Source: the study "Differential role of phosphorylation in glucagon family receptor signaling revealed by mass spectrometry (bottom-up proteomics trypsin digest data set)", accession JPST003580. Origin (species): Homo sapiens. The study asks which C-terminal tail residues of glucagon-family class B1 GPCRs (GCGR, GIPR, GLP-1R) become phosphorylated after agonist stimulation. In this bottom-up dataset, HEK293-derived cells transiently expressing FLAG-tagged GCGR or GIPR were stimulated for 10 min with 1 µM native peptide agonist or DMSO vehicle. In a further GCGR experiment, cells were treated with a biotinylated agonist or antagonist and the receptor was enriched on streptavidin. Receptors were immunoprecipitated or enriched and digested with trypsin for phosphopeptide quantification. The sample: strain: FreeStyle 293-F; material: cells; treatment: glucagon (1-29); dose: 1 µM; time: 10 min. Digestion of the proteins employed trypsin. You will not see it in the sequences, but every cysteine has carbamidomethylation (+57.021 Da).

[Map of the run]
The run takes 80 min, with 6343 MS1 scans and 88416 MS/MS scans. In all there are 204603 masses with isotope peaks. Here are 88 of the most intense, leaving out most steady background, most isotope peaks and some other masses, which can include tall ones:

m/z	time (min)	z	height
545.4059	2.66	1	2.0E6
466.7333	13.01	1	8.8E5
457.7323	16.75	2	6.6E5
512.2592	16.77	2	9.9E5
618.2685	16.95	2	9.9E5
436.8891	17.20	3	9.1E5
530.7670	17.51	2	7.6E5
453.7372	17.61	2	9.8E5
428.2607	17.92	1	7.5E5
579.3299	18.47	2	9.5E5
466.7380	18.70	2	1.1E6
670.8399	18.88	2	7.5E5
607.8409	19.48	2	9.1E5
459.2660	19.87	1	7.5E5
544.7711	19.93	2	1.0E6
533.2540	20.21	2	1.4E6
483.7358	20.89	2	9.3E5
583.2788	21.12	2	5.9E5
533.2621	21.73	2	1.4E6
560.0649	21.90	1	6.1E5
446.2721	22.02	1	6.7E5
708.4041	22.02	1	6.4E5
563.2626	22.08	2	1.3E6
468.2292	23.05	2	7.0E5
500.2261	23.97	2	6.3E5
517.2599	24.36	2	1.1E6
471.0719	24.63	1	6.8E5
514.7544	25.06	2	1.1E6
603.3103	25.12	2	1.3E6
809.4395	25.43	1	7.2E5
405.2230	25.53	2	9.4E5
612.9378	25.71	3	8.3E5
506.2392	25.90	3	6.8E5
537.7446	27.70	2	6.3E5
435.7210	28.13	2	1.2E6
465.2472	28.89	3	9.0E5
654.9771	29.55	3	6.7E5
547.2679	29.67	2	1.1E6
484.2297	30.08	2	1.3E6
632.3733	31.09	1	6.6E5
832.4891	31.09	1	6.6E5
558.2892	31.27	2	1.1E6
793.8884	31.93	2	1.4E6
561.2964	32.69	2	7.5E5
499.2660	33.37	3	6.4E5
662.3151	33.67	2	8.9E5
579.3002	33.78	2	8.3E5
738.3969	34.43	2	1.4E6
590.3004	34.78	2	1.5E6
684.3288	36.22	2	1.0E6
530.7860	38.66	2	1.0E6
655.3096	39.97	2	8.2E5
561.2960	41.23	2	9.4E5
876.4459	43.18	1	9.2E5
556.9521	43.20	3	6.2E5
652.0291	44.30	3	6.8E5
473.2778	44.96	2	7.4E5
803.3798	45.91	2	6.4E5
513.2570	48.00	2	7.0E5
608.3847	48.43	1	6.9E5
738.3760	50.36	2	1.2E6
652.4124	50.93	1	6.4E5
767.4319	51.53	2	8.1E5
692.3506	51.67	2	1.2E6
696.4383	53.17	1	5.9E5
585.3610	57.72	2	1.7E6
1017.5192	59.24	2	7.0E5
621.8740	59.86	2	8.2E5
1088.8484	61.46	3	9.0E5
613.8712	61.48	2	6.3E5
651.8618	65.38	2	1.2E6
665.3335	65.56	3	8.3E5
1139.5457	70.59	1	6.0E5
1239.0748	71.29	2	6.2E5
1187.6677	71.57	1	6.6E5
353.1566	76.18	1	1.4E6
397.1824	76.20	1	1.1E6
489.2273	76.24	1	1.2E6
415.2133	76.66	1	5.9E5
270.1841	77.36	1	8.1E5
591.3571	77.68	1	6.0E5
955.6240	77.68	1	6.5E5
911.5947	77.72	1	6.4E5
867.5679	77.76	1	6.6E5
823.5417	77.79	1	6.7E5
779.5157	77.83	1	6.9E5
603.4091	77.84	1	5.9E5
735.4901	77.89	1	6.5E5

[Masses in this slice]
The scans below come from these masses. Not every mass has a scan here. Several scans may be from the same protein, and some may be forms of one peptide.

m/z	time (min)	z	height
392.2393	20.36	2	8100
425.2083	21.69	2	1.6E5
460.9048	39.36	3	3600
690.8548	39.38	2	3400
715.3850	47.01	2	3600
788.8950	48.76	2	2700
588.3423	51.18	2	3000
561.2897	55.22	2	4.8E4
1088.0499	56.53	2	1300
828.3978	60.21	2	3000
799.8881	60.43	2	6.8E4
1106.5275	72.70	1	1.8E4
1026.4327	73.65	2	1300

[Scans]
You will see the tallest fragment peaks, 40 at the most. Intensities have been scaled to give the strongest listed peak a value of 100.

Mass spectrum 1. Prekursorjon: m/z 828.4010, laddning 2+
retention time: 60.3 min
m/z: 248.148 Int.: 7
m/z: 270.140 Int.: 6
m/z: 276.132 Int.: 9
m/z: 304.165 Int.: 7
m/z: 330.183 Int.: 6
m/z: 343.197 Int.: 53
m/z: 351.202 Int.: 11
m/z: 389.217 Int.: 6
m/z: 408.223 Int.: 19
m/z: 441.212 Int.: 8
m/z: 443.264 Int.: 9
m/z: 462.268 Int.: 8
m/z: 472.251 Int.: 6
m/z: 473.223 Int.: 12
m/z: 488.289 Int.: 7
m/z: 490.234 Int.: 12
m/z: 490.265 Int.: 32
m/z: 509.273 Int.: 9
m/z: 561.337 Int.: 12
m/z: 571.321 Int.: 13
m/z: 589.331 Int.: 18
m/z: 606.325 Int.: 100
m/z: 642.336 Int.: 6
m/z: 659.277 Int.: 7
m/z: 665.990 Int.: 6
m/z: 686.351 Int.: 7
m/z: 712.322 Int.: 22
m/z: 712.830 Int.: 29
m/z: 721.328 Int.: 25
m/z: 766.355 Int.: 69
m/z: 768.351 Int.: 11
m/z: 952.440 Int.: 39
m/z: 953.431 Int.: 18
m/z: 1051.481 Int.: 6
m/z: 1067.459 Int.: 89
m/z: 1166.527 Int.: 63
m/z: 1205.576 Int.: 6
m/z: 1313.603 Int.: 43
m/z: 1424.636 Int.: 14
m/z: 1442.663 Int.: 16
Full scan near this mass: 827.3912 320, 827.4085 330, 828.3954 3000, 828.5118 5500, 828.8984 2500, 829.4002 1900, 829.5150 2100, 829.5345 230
Top candidate: unassigned

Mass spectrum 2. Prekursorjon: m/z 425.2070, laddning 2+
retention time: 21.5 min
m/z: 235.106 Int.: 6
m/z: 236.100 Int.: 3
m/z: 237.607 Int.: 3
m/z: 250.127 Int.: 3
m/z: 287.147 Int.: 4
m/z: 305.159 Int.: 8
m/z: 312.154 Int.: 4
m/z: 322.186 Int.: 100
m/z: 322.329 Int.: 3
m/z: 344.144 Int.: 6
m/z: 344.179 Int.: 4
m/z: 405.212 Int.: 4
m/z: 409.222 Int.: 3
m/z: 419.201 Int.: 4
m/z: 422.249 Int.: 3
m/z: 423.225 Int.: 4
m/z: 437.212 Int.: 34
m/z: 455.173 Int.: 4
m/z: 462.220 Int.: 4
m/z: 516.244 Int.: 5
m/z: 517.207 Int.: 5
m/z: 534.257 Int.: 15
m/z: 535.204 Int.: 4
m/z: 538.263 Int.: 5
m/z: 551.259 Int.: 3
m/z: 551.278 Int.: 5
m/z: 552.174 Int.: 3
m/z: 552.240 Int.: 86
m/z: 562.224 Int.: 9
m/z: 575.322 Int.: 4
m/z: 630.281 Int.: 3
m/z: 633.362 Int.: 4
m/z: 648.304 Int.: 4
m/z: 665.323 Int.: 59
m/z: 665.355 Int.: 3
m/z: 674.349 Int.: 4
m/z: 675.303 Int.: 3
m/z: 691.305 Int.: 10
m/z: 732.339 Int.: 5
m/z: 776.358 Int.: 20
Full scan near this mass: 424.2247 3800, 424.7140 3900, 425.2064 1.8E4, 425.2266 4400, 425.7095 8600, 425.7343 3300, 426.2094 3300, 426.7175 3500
Top candidate: (-17.03)-QVTESFR
Estimated confidence: 95%
From: Chromatin remodeling regulator CECR2 (CECR2, Q9BXF3)
Interpreted peaks:
m/z: 235.106 Int.: 6 <n/a>
m/z: 236.100 Int.: 3 <n/a>
m/z: 237.607 Int.: 3 <n/a>
m/z: 250.127 Int.: 3 <n/a>
m/z: 287.147 Int.: 4 <n/a>
m/z: 305.159 Int.: 8 <y2-NH3>
m/z: 312.154 Int.: 4 <b3>
m/z: 322.186 Int.: 100 <y2>
m/z: 322.329 Int.: 3 <n/a>
m/z: 344.144 Int.: 6 <n/a>
m/z: 344.179 Int.: 4 <n/a>
m/z: 405.212 Int.: 4 <n/a>
m/z: 409.222 Int.: 3 <y3>
m/z: 419.201 Int.: 4 <n/a>
m/z: 422.249 Int.: 3 <n/a>
m/z: 423.225 Int.: 4 <n/a>
m/z: 437.212 Int.: 34 <n/a>
m/z: 455.173 Int.: 4 <n/a>
m/z: 462.220 Int.: 4 <n/a>
m/z: 516.244 Int.: 5 <n/a>
m/z: 517.207 Int.: 5 <n/a>
m/z: 534.257 Int.: 15 <n/a>
m/z: 535.204 Int.: 4 <n/a>
m/z: 538.263 Int.: 5 <y4>
m/z: 551.259 Int.: 3 <n/a>
m/z: 551.278 Int.: 5 <n/a>
m/z: 552.174 Int.: 3 <n/a>
m/z: 552.240 Int.: 86 <n/a>
m/z: 562.224 Int.: 9 <n/a>
m/z: 575.322 Int.: 4 <n/a>
m/z: 630.281 Int.: 3 <n/a>
m/z: 633.362 Int.: 4 <n/a>
m/z: 648.304 Int.: 4 <n/a>
m/z: 665.323 Int.: 59 <n/a>
m/z: 665.355 Int.: 3 <n/a>
m/z: 674.349 Int.: 4 <n/a>
m/z: 675.303 Int.: 3 <b6>
m/z: 691.305 Int.: 10 <n/a>
m/z: 732.339 Int.: 5 <n/a>
m/z: 776.358 Int.: 20 <n/a>

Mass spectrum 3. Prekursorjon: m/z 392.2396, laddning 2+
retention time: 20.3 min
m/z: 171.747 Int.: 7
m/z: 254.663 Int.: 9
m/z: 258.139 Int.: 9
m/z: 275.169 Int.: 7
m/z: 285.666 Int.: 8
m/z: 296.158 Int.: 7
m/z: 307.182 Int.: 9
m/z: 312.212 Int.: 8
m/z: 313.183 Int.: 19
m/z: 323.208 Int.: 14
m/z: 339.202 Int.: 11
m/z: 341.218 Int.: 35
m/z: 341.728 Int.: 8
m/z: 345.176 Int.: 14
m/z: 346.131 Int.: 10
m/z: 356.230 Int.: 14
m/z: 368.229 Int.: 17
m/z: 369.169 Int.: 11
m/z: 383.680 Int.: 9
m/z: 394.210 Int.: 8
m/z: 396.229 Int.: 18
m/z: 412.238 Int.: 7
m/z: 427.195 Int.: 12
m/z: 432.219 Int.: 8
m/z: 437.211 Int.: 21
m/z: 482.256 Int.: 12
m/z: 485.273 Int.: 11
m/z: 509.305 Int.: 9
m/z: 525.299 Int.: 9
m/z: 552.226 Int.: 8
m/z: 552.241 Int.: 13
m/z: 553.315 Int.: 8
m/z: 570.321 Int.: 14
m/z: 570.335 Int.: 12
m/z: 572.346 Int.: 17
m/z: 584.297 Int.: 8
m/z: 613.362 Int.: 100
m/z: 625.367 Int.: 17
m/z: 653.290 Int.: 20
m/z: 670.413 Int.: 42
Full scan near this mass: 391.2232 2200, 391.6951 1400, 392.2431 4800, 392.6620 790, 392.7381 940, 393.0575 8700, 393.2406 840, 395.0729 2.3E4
Top candidate: unidentified

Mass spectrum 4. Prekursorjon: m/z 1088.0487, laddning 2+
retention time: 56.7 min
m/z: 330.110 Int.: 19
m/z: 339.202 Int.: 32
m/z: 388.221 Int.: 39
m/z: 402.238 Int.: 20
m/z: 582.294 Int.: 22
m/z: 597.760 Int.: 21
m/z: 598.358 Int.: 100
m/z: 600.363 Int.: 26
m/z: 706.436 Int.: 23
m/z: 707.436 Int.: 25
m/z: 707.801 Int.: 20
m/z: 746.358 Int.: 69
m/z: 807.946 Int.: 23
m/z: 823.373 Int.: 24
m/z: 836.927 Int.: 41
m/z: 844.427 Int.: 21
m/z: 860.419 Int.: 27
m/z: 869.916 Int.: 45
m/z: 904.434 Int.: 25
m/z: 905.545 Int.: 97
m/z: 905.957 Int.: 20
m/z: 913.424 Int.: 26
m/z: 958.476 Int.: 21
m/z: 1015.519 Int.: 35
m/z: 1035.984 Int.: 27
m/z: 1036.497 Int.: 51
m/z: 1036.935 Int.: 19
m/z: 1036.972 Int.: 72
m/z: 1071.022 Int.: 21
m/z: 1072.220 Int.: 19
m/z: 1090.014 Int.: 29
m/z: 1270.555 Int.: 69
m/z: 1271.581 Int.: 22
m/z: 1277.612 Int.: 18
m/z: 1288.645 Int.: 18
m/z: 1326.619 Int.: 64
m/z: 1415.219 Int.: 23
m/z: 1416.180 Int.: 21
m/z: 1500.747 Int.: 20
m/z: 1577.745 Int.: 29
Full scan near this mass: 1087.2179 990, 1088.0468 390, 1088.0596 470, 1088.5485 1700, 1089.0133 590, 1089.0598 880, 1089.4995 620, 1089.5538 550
Top candidate: VDENDTRPDVEPPLPLQIQ
Estimated confidence: 60%
From: TELO2-interacting protein 1 homolog (TTI1, O43156), if the peptide is right
Interpreted peaks:
m/z: 330.110 Int.: 19 <n/a>
m/z: 339.202 Int.: 32 <int PLQ>
m/z: 388.221 Int.: 39 <y3>
m/z: 402.238 Int.: 20 <n/a>
m/z: 582.294 Int.: 22 <n/a>
m/z: 597.760 Int.: 21 <n/a>
m/z: 598.358 Int.: 100 <y5>
m/z: 600.363 Int.: 26 <n/a>
m/z: 706.436 Int.: 23 <n/a>
m/z: 707.436 Int.: 25 <n/a>
m/z: 707.801 Int.: 20 <n/a>
m/z: 746.358 Int.: 69 <n/a>
m/z: 807.946 Int.: 23 <n/a>
m/z: 823.373 Int.: 24 <n/a>
m/z: 836.927 Int.: 41 <n/a>
m/z: 844.427 Int.: 21 <n/a>
m/z: 860.419 Int.: 27 <n/a>
m/z: 869.916 Int.: 45 <n/a>
m/z: 904.434 Int.: 25 <n/a>
m/z: 905.545 Int.: 97 <y8>
m/z: 905.957 Int.: 20 <n/a>
m/z: 913.424 Int.: 26 <n/a>
m/z: 958.476 Int.: 21 <b17²⁺>
m/z: 1015.519 Int.: 35 <n/a>
m/z: 1035.984 Int.: 27 <n/a>
m/z: 1036.497 Int.: 51 <n/a>
m/z: 1036.935 Int.: 19 <n/a>
m/z: 1036.972 Int.: 72 <n/a>
m/z: 1071.022 Int.: 21 <n/a>
m/z: 1072.220 Int.: 19 <n/a>
m/z: 1090.014 Int.: 29 <n/a>
m/z: 1270.555 Int.: 69 <b11>
m/z: 1271.581 Int.: 22 <n/a>
m/z: 1277.612 Int.: 18 <n/a>
m/z: 1288.645 Int.: 18 <n/a>
m/z: 1326.619 Int.: 64 <n/a>
m/z: 1415.219 Int.: 23 <n/a>
m/z: 1416.180 Int.: 21 <n/a>
m/z: 1500.747 Int.: 20 <n/a>
m/z: 1577.745 Int.: 29 <b14>

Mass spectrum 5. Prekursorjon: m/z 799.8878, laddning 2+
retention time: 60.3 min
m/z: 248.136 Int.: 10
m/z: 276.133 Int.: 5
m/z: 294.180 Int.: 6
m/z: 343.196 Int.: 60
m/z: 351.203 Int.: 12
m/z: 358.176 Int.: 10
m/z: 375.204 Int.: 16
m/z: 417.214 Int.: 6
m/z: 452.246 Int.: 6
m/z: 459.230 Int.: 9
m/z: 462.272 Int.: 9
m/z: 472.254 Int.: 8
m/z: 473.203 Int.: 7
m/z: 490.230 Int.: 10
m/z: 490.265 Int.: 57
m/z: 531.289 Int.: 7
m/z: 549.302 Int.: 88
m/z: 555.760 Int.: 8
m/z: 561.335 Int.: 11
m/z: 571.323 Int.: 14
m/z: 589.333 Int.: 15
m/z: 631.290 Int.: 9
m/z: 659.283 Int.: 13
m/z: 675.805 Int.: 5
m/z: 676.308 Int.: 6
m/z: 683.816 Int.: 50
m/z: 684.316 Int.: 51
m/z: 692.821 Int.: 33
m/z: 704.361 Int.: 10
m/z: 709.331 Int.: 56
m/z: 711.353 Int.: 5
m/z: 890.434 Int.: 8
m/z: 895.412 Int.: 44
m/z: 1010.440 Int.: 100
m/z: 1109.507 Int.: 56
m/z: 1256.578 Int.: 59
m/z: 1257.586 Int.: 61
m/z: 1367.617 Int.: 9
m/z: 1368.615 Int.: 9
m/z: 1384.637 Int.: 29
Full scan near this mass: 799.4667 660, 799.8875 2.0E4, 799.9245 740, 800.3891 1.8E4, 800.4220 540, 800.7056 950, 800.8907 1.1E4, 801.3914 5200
Top candidate: TIQFVDWCPTGFK
Estimated confidence: 99%
From: Tubulin alpha-1A chain (TUBA1A, Q71U36) (or a close relative)
Interpreted peaks:
m/z: 248.136 Int.: 10 <n/a>
m/z: 276.133 Int.: 5 <int QF>
m/z: 294.180 Int.: 6 <y2>
m/z: 343.196 Int.: 60 <b3>
m/z: 351.203 Int.: 12 <y3>
m/z: 358.176 Int.: 10 <n/a>
m/z: 375.204 Int.: 16 <int QFV>
m/z: 417.214 Int.: 6 <n/a>
m/z: 452.246 Int.: 6 <y4>
m/z: 459.230 Int.: 9 <n/a>
m/z: 462.272 Int.: 9 <a4>
m/z: 472.254 Int.: 8 <b4-H2O>
m/z: 473.203 Int.: 7 <n/a>
m/z: 490.230 Int.: 10 <int QFVD>
m/z: 490.265 Int.: 57 <b4>
m/z: 531.289 Int.: 7 <y5-H2O>
m/z: 549.302 Int.: 88 <y5>
m/z: 555.760 Int.: 8 <n/a>
m/z: 561.335 Int.: 11 <a5>
m/z: 571.323 Int.: 14 <b5-H2O>
m/z: 589.333 Int.: 15 <b5>
m/z: 631.290 Int.: 9 <n/a>
m/z: 659.283 Int.: 13 <n/a>
m/z: 675.805 Int.: 5 <n/a>
m/z: 676.308 Int.: 6 <n/a>
m/z: 683.816 Int.: 50 <y11-H2O²⁺>
m/z: 684.316 Int.: 51 <y11-H2O²⁺+i>
m/z: 692.821 Int.: 33 <y11²⁺>
m/z: 704.361 Int.: 10 <b6>
m/z: 709.331 Int.: 56 <y6>
m/z: 711.353 Int.: 5 <n/a>
m/z: 890.434 Int.: 8 <b7>
m/z: 895.412 Int.: 44 <y7>
m/z: 1010.440 Int.: 100 <y8>
m/z: 1109.507 Int.: 56 <y9>
m/z: 1256.578 Int.: 59 <y10>
m/z: 1257.586 Int.: 61 <y10+i>
m/z: 1367.617 Int.: 9 <y11-NH3>
m/z: 1368.615 Int.: 9 <y11-NH3+i>
m/z: 1384.637 Int.: 29 <y11>

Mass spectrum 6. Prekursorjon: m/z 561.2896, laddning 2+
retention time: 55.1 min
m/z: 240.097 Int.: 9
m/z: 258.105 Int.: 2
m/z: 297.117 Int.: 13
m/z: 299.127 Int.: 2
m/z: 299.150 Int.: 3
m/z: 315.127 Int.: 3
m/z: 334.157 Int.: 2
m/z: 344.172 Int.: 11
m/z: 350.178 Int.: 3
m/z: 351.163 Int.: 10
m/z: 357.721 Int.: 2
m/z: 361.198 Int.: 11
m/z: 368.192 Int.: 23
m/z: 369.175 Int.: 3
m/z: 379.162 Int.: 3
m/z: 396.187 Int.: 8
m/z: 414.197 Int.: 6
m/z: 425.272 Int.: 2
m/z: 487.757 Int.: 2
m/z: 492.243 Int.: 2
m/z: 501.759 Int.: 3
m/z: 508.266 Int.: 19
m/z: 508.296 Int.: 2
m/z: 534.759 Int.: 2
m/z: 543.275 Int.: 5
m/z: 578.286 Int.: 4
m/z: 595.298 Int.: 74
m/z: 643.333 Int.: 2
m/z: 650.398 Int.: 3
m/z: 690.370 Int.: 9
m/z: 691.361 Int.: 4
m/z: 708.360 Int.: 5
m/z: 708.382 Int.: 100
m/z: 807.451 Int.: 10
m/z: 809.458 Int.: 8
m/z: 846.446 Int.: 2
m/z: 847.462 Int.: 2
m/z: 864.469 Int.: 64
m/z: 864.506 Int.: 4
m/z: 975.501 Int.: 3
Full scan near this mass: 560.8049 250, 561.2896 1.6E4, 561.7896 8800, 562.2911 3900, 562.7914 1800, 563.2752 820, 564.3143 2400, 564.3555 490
Top candidate: EQGVLSFWR
Estimated confidence: 99%
From: ADP/ATP translocase 2 (SLC25A5, P05141) (or a close relative)
Interpreted peaks:
m/z: 240.097 Int.: 9 <b2-H2O>
m/z: 258.105 Int.: 2 <b2>
m/z: 297.117 Int.: 13 <b3-H2O>
m/z: 299.127 Int.: 2 <n/a>
m/z: 299.150 Int.: 3 <n/a>
m/z: 315.127 Int.: 3 <b3>
m/z: 334.157 Int.: 2 <int FW>
m/z: 344.172 Int.: 11 <y2-NH3>
m/z: 350.178 Int.: 3 <n/a>
m/z: 351.163 Int.: 10 <n/a>
m/z: 357.721 Int.: 2 <n/a>
m/z: 361.198 Int.: 11 <y2>
m/z: 368.192 Int.: 23 <n/a>
m/z: 369.175 Int.: 3 <n/a>
m/z: 379.162 Int.: 3 <n/a>
m/z: 396.187 Int.: 8 <b4-H2O>
m/z: 414.197 Int.: 6 <b4>
m/z: 425.272 Int.: 2 <n/a>
m/z: 487.757 Int.: 2 <n/a>
m/z: 492.243 Int.: 2 <n/a>
m/z: 501.759 Int.: 3 <n/a>
m/z: 508.266 Int.: 19 <y3>
m/z: 508.296 Int.: 2 <n/a>
m/z: 534.759 Int.: 2 <n/a>
m/z: 543.275 Int.: 5 <n/a>
m/z: 578.286 Int.: 4 <n/a>
m/z: 595.298 Int.: 74 <y4>
m/z: 643.333 Int.: 2 <n/a>
m/z: 650.398 Int.: 3 <n/a>
m/z: 690.370 Int.: 9 <y5-H2O>
m/z: 691.361 Int.: 4 <y5-NH3>
m/z: 708.360 Int.: 5 <n/a>
m/z: 708.382 Int.: 100 <y5>
m/z: 807.451 Int.: 10 <y6>
m/z: 809.458 Int.: 8 <n/a>
m/z: 846.446 Int.: 2 <n/a>
m/z: 847.462 Int.: 2 <n/a>
m/z: 864.469 Int.: 64 <y7>
m/z: 864.506 Int.: 4 <n/a>
m/z: 975.501 Int.: 3 <y8-NH3>

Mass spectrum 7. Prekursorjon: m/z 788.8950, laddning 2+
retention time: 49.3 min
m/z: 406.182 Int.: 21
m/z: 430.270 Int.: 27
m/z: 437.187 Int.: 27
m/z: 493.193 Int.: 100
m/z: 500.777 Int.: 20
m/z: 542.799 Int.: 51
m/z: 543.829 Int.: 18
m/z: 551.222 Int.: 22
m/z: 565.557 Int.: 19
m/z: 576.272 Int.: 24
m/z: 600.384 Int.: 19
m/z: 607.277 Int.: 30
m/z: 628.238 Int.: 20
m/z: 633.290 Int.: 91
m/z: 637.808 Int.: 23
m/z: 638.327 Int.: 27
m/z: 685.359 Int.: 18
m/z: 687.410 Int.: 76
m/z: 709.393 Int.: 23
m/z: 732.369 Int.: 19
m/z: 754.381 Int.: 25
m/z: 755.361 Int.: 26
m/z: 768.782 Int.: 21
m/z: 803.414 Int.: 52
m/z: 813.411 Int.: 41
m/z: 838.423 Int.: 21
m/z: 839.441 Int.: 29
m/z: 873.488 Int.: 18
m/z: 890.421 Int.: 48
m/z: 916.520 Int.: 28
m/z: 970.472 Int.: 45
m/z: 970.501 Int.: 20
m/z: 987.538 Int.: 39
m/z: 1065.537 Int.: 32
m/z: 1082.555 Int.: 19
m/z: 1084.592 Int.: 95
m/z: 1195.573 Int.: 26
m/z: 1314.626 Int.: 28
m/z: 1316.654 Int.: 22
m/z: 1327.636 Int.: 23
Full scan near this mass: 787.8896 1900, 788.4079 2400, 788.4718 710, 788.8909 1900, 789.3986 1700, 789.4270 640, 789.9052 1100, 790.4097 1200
Top candidate: YVDDPNWSGIGVVR
Estimated confidence: 99%
From: Pyridoxal-dependent decarboxylase domain-containing protein 1 (PDXDC1, Q6P996)
Interpreted peaks:
m/z: 406.182 Int.: 21 <n/a>
m/z: 430.270 Int.: 27 <n/a>
m/z: 437.187 Int.: 27 <n/a>
m/z: 493.193 Int.: 100 <b4>
m/z: 500.777 Int.: 20 <n/a>
m/z: 542.799 Int.: 51 <y10²⁺>
m/z: 543.829 Int.: 18 <n/a>
m/z: 551.222 Int.: 22 <n/a>
m/z: 565.557 Int.: 19 <n/a>
m/z: 576.272 Int.: 24 <n/a>
m/z: 600.384 Int.: 19 <y6>
m/z: 607.277 Int.: 30 <n/a>
m/z: 628.238 Int.: 20 <n/a>
m/z: 633.290 Int.: 91 <n/a>
m/z: 637.808 Int.: 23 <n/a>
m/z: 638.327 Int.: 27 <n/a>
m/z: 685.359 Int.: 18 <n/a>
m/z: 687.410 Int.: 76 <y7>
m/z: 709.393 Int.: 23 <n/a>
m/z: 732.369 Int.: 19 <n/a>
m/z: 754.381 Int.: 25 <n/a>
m/z: 755.361 Int.: 26 <n/a>
m/z: 768.782 Int.: 21 <n/a>
m/z: 803.414 Int.: 52 <n/a>
m/z: 813.411 Int.: 41 <n/a>
m/z: 838.423 Int.: 21 <n/a>
m/z: 839.441 Int.: 29 <n/a>
m/z: 873.488 Int.: 18 <y8>
m/z: 890.421 Int.: 48 <n/a>
m/z: 916.520 Int.: 28 <n/a>
m/z: 970.472 Int.: 45 <n/a>
m/z: 970.501 Int.: 20 <n/a>
m/z: 987.538 Int.: 39 <y9>
m/z: 1065.537 Int.: 32 <n/a>
m/z: 1082.555 Int.: 19 <n/a>
m/z: 1084.592 Int.: 95 <y10>
m/z: 1195.573 Int.: 26 <n/a>
m/z: 1314.626 Int.: 28 <n/a>
m/z: 1316.654 Int.: 22 <n/a>
m/z: 1327.636 Int.: 23 <n/a>

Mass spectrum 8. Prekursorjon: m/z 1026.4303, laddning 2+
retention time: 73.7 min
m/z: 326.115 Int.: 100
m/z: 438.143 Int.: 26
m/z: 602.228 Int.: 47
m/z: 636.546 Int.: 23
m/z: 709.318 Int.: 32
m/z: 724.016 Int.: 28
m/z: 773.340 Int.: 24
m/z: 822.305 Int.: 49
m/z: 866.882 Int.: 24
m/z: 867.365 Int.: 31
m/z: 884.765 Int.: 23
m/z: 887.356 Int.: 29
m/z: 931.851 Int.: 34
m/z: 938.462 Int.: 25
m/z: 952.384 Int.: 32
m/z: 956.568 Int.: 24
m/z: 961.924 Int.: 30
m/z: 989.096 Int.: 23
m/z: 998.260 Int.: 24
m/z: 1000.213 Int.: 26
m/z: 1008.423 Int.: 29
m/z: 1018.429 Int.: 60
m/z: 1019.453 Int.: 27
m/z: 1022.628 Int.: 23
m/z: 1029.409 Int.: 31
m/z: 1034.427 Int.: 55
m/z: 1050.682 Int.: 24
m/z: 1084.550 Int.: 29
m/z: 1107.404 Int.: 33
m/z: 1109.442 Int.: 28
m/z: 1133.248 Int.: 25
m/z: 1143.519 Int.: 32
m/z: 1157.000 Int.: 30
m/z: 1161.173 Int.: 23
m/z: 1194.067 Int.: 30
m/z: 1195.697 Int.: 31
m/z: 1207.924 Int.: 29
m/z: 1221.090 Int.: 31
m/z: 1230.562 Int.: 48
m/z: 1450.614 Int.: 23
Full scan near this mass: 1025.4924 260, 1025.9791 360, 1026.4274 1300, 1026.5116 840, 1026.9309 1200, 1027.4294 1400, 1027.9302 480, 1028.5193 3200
Top candidate: FNVGEDCPVFDGLFEFC
Estimated confidence: 90%
From: Histone deacetylase 2 (HDAC2, Q92769) (or a close relative)
Interpreted peaks:
m/z: 326.115 Int.: 100 <y2>
m/z: 438.143 Int.: 26 <n/a>
m/z: 602.228 Int.: 47 <y4>
m/z: 636.546 Int.: 23 <n/a>
m/z: 709.318 Int.: 32 <n/a>
m/z: 724.016 Int.: 28 <n/a>
m/z: 773.340 Int.: 24 <n/a>
m/z: 822.305 Int.: 49 <b7>
m/z: 866.882 Int.: 24 <n/a>
m/z: 867.365 Int.: 31 <n/a>
m/z: 884.765 Int.: 23 <n/a>
m/z: 887.356 Int.: 29 <y7>
m/z: 931.851 Int.: 34 <n/a>
m/z: 938.462 Int.: 25 <n/a>
m/z: 952.384 Int.: 32 <n/a>
m/z: 956.568 Int.: 24 <n/a>
m/z: 961.924 Int.: 30 <n/a>
m/z: 989.096 Int.: 23 <n/a>
m/z: 998.260 Int.: 24 <n/a>
m/z: 1000.213 Int.: 26 <n/a>
m/z: 1008.423 Int.: 29 <n/a>
m/z: 1018.429 Int.: 60 <b9>
m/z: 1019.453 Int.: 27 <n/a>
m/z: 1022.628 Int.: 23 <n/a>
m/z: 1029.409 Int.: 31 <n/a>
m/z: 1034.427 Int.: 55 <y8>
m/z: 1050.682 Int.: 24 <n/a>
m/z: 1084.550 Int.: 29 <n/a>
m/z: 1107.404 Int.: 33 <n/a>
m/z: 1109.442 Int.: 28 <n/a>
m/z: 1133.248 Int.: 25 <n/a>
m/z: 1143.519 Int.: 32 <n/a>
m/z: 1157.000 Int.: 30 <n/a>
m/z: 1161.173 Int.: 23 <n/a>
m/z: 1194.067 Int.: 30 <n/a>
m/z: 1195.697 Int.: 31 <n/a>
m/z: 1207.924 Int.: 29 <n/a>
m/z: 1221.090 Int.: 31 <n/a>
m/z: 1230.562 Int.: 48 <y10>
m/z: 1450.614 Int.: 23 <b13>

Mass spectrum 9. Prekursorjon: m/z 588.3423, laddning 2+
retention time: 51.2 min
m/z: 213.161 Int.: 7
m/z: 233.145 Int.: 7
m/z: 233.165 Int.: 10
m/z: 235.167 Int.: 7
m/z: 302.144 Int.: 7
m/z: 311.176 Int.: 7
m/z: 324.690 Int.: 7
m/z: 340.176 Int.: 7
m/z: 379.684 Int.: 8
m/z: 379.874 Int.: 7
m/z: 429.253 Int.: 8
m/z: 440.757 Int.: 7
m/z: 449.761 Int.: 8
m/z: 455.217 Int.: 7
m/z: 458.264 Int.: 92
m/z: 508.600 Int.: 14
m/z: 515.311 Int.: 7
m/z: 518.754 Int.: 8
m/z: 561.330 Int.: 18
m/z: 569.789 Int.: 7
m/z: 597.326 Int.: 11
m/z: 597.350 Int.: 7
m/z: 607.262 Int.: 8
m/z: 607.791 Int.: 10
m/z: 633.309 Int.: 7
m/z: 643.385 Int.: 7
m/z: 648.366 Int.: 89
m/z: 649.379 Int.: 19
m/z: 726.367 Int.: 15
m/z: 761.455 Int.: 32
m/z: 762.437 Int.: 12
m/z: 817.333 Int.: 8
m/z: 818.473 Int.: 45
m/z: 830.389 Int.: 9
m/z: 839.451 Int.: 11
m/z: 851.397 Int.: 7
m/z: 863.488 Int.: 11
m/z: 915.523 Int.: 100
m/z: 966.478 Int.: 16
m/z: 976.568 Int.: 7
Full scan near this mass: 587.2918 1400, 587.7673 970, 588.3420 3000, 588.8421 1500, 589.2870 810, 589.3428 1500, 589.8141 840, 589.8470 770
Top candidate: FLPGISTALTR
Estimated confidence: 99%
From: TELO2-interacting protein 1 homolog (TTI1, O43156)
Interpreted peaks:
m/z: 213.161 Int.: 7 <n/a>
m/z: 233.145 Int.: 7 <n/a>
m/z: 233.165 Int.: 10 <a2>
m/z: 235.167 Int.: 7 <n/a>
m/z: 302.144 Int.: 7 <n/a>
m/z: 311.176 Int.: 7 <n/a>
m/z: 324.690 Int.: 7 <y6²⁺>
m/z: 340.176 Int.: 7 <n/a>
m/z: 379.684 Int.: 8 <n/a>
m/z: 379.874 Int.: 7 <n/a>
m/z: 429.253 Int.: 8 <n/a>
m/z: 440.757 Int.: 7 <n/a>
m/z: 449.761 Int.: 8 <y9-NH3²⁺>
m/z: 455.217 Int.: 7 <n/a>
m/z: 458.264 Int.: 92 <y9²⁺>
m/z: 508.600 Int.: 14 <n/a>
m/z: 515.311 Int.: 7 <n/a>
m/z: 518.754 Int.: 8 <n/a>
m/z: 561.330 Int.: 18 <y5>
m/z: 569.789 Int.: 7 <n/a>
m/z: 597.326 Int.: 11 <n/a>
m/z: 597.350 Int.: 7 <n/a>
m/z: 607.262 Int.: 8 <n/a>
m/z: 607.791 Int.: 10 <n/a>
m/z: 633.309 Int.: 7 <n/a>
m/z: 643.385 Int.: 7 <n/a>
m/z: 648.366 Int.: 89 <y6>
m/z: 649.379 Int.: 19 <n/a>
m/z: 726.367 Int.: 15 <n/a>
m/z: 761.455 Int.: 32 <y7>
m/z: 762.437 Int.: 12 <n/a>
m/z: 817.333 Int.: 8 <n/a>
m/z: 818.473 Int.: 45 <y8>
m/z: 830.389 Int.: 9 <n/a>
m/z: 839.451 Int.: 11 <n/a>
m/z: 851.397 Int.: 7 <n/a>
m/z: 863.488 Int.: 11 <n/a>
m/z: 915.523 Int.: 100 <y9>
m/z: 966.478 Int.: 16 <n/a>
m/z: 976.568 Int.: 7 <n/a>

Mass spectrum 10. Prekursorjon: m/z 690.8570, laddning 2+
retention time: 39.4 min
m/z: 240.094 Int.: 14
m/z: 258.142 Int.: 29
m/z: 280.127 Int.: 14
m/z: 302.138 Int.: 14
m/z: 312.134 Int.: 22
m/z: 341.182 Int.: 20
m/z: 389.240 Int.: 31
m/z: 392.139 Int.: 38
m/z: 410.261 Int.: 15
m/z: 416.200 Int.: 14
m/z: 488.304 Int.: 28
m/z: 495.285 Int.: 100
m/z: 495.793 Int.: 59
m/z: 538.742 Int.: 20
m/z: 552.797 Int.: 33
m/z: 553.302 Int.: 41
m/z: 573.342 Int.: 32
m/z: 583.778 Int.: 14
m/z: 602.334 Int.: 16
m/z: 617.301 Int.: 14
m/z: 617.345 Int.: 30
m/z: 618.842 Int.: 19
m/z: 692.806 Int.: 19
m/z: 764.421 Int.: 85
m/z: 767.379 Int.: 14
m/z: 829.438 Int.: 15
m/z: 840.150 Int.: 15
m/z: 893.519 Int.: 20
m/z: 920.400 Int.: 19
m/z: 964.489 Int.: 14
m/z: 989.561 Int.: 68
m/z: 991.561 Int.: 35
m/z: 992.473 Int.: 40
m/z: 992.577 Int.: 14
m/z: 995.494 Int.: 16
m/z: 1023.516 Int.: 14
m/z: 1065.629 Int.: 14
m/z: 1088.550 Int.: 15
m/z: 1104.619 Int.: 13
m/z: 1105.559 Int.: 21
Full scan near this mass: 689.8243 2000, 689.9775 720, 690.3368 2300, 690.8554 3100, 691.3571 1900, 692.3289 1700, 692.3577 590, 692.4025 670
Top candidate: FEDPKFEVIEK
Estimated confidence: 99%
From: ATP synthase peripheral stalk subunit F6, mitochondrial (ATP5PF, P18859)
Interpreted peaks:
m/z: 240.094 Int.: 14 <n/a>
m/z: 258.142 Int.: 29 <y2-H2O>
m/z: 280.127 Int.: 14 <n/a>
m/z: 302.138 Int.: 14 <n/a>
m/z: 312.134 Int.: 22 <n/a>
m/z: 341.182 Int.: 20 <int DPK>
m/z: 389.240 Int.: 31 <y3>
m/z: 392.139 Int.: 38 <b3>
m/z: 410.261 Int.: 15 <n/a>
m/z: 416.200 Int.: 14 <n/a>
m/z: 488.304 Int.: 28 <y4>
m/z: 495.285 Int.: 100 <y8²⁺>
m/z: 495.793 Int.: 59 <n/a>
m/z: 538.742 Int.: 20 <n/a>
m/z: 552.797 Int.: 33 <y9²⁺>
m/z: 553.302 Int.: 41 <y9²⁺+i>
m/z: 573.342 Int.: 32 <n/a>
m/z: 583.778 Int.: 14 <n/a>
m/z: 602.334 Int.: 16 <n/a>
m/z: 617.301 Int.: 14 <b5>
m/z: 617.345 Int.: 30 <y5>
m/z: 618.842 Int.: 19 <n/a>
m/z: 692.806 Int.: 19 <n/a>
m/z: 764.421 Int.: 85 <y6>
m/z: 767.379 Int.: 14 <n/a>
m/z: 829.438 Int.: 15 <n/a>
m/z: 840.150 Int.: 15 <n/a>
m/z: 893.519 Int.: 20 <n/a>
m/z: 920.400 Int.: 19 <n/a>
m/z: 964.489 Int.: 14 <n/a>
m/z: 989.561 Int.: 68 <y8>
m/z: 991.561 Int.: 35 <n/a>
m/z: 992.473 Int.: 40 <b8>
m/z: 992.577 Int.: 14 <n/a>
m/z: 995.494 Int.: 16 <n/a>
m/z: 1023.516 Int.: 14 <n/a>
m/z: 1065.629 Int.: 14 <n/a>
m/z: 1088.550 Int.: 15 <b9-NH3>
m/z: 1104.619 Int.: 13 <n/a>
m/z: 1105.559 Int.: 21 <b9>

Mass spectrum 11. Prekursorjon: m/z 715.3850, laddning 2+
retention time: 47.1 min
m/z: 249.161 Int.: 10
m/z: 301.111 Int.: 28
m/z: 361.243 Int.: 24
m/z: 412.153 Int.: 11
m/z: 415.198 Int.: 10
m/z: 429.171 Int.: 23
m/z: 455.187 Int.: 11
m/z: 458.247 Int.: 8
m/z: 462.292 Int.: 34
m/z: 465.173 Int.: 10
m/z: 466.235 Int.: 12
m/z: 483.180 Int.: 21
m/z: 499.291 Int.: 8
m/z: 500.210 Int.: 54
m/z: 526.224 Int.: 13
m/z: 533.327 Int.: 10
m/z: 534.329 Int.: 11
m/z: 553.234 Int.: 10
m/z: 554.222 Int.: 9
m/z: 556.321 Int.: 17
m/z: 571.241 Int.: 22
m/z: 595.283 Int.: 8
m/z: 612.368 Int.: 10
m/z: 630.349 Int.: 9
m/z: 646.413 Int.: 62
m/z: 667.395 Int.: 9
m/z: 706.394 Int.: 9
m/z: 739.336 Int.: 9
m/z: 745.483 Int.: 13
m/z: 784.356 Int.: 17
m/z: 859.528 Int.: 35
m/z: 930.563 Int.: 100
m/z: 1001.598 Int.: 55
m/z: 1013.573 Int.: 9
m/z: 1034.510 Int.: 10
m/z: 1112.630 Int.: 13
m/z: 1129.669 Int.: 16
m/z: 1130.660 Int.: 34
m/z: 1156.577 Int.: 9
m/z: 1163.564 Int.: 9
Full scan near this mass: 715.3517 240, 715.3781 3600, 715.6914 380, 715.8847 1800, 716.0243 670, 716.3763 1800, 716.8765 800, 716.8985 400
Top candidate: none found

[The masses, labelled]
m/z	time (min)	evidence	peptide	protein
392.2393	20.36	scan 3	unknown	-
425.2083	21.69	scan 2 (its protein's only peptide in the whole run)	(-17.03)-QVTESFR	CECR2 (rests on one peptide)
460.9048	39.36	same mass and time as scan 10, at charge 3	FEDPKFEVIEK	ATP5PF
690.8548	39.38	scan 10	FEDPKFEVIEK	ATP5PF
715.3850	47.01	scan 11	unknown	-
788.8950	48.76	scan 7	YVDDPNWSGIGVVR	PDXDC1
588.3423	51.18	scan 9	FLPGISTALTR	TTI1
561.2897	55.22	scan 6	EQGVLSFWR	SLC25A5 (or a close relative)
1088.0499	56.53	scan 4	VDENDTRPDVEPPLPLQIQ (uncertain)	TTI1, if the peptide is right
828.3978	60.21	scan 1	unknown	-
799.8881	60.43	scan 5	TIQFVDWCPTGFK	TUBA1A (or a close relative)
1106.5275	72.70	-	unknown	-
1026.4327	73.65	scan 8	FNVGEDCPVFDGLFEFC	HDAC2 (or a close relative)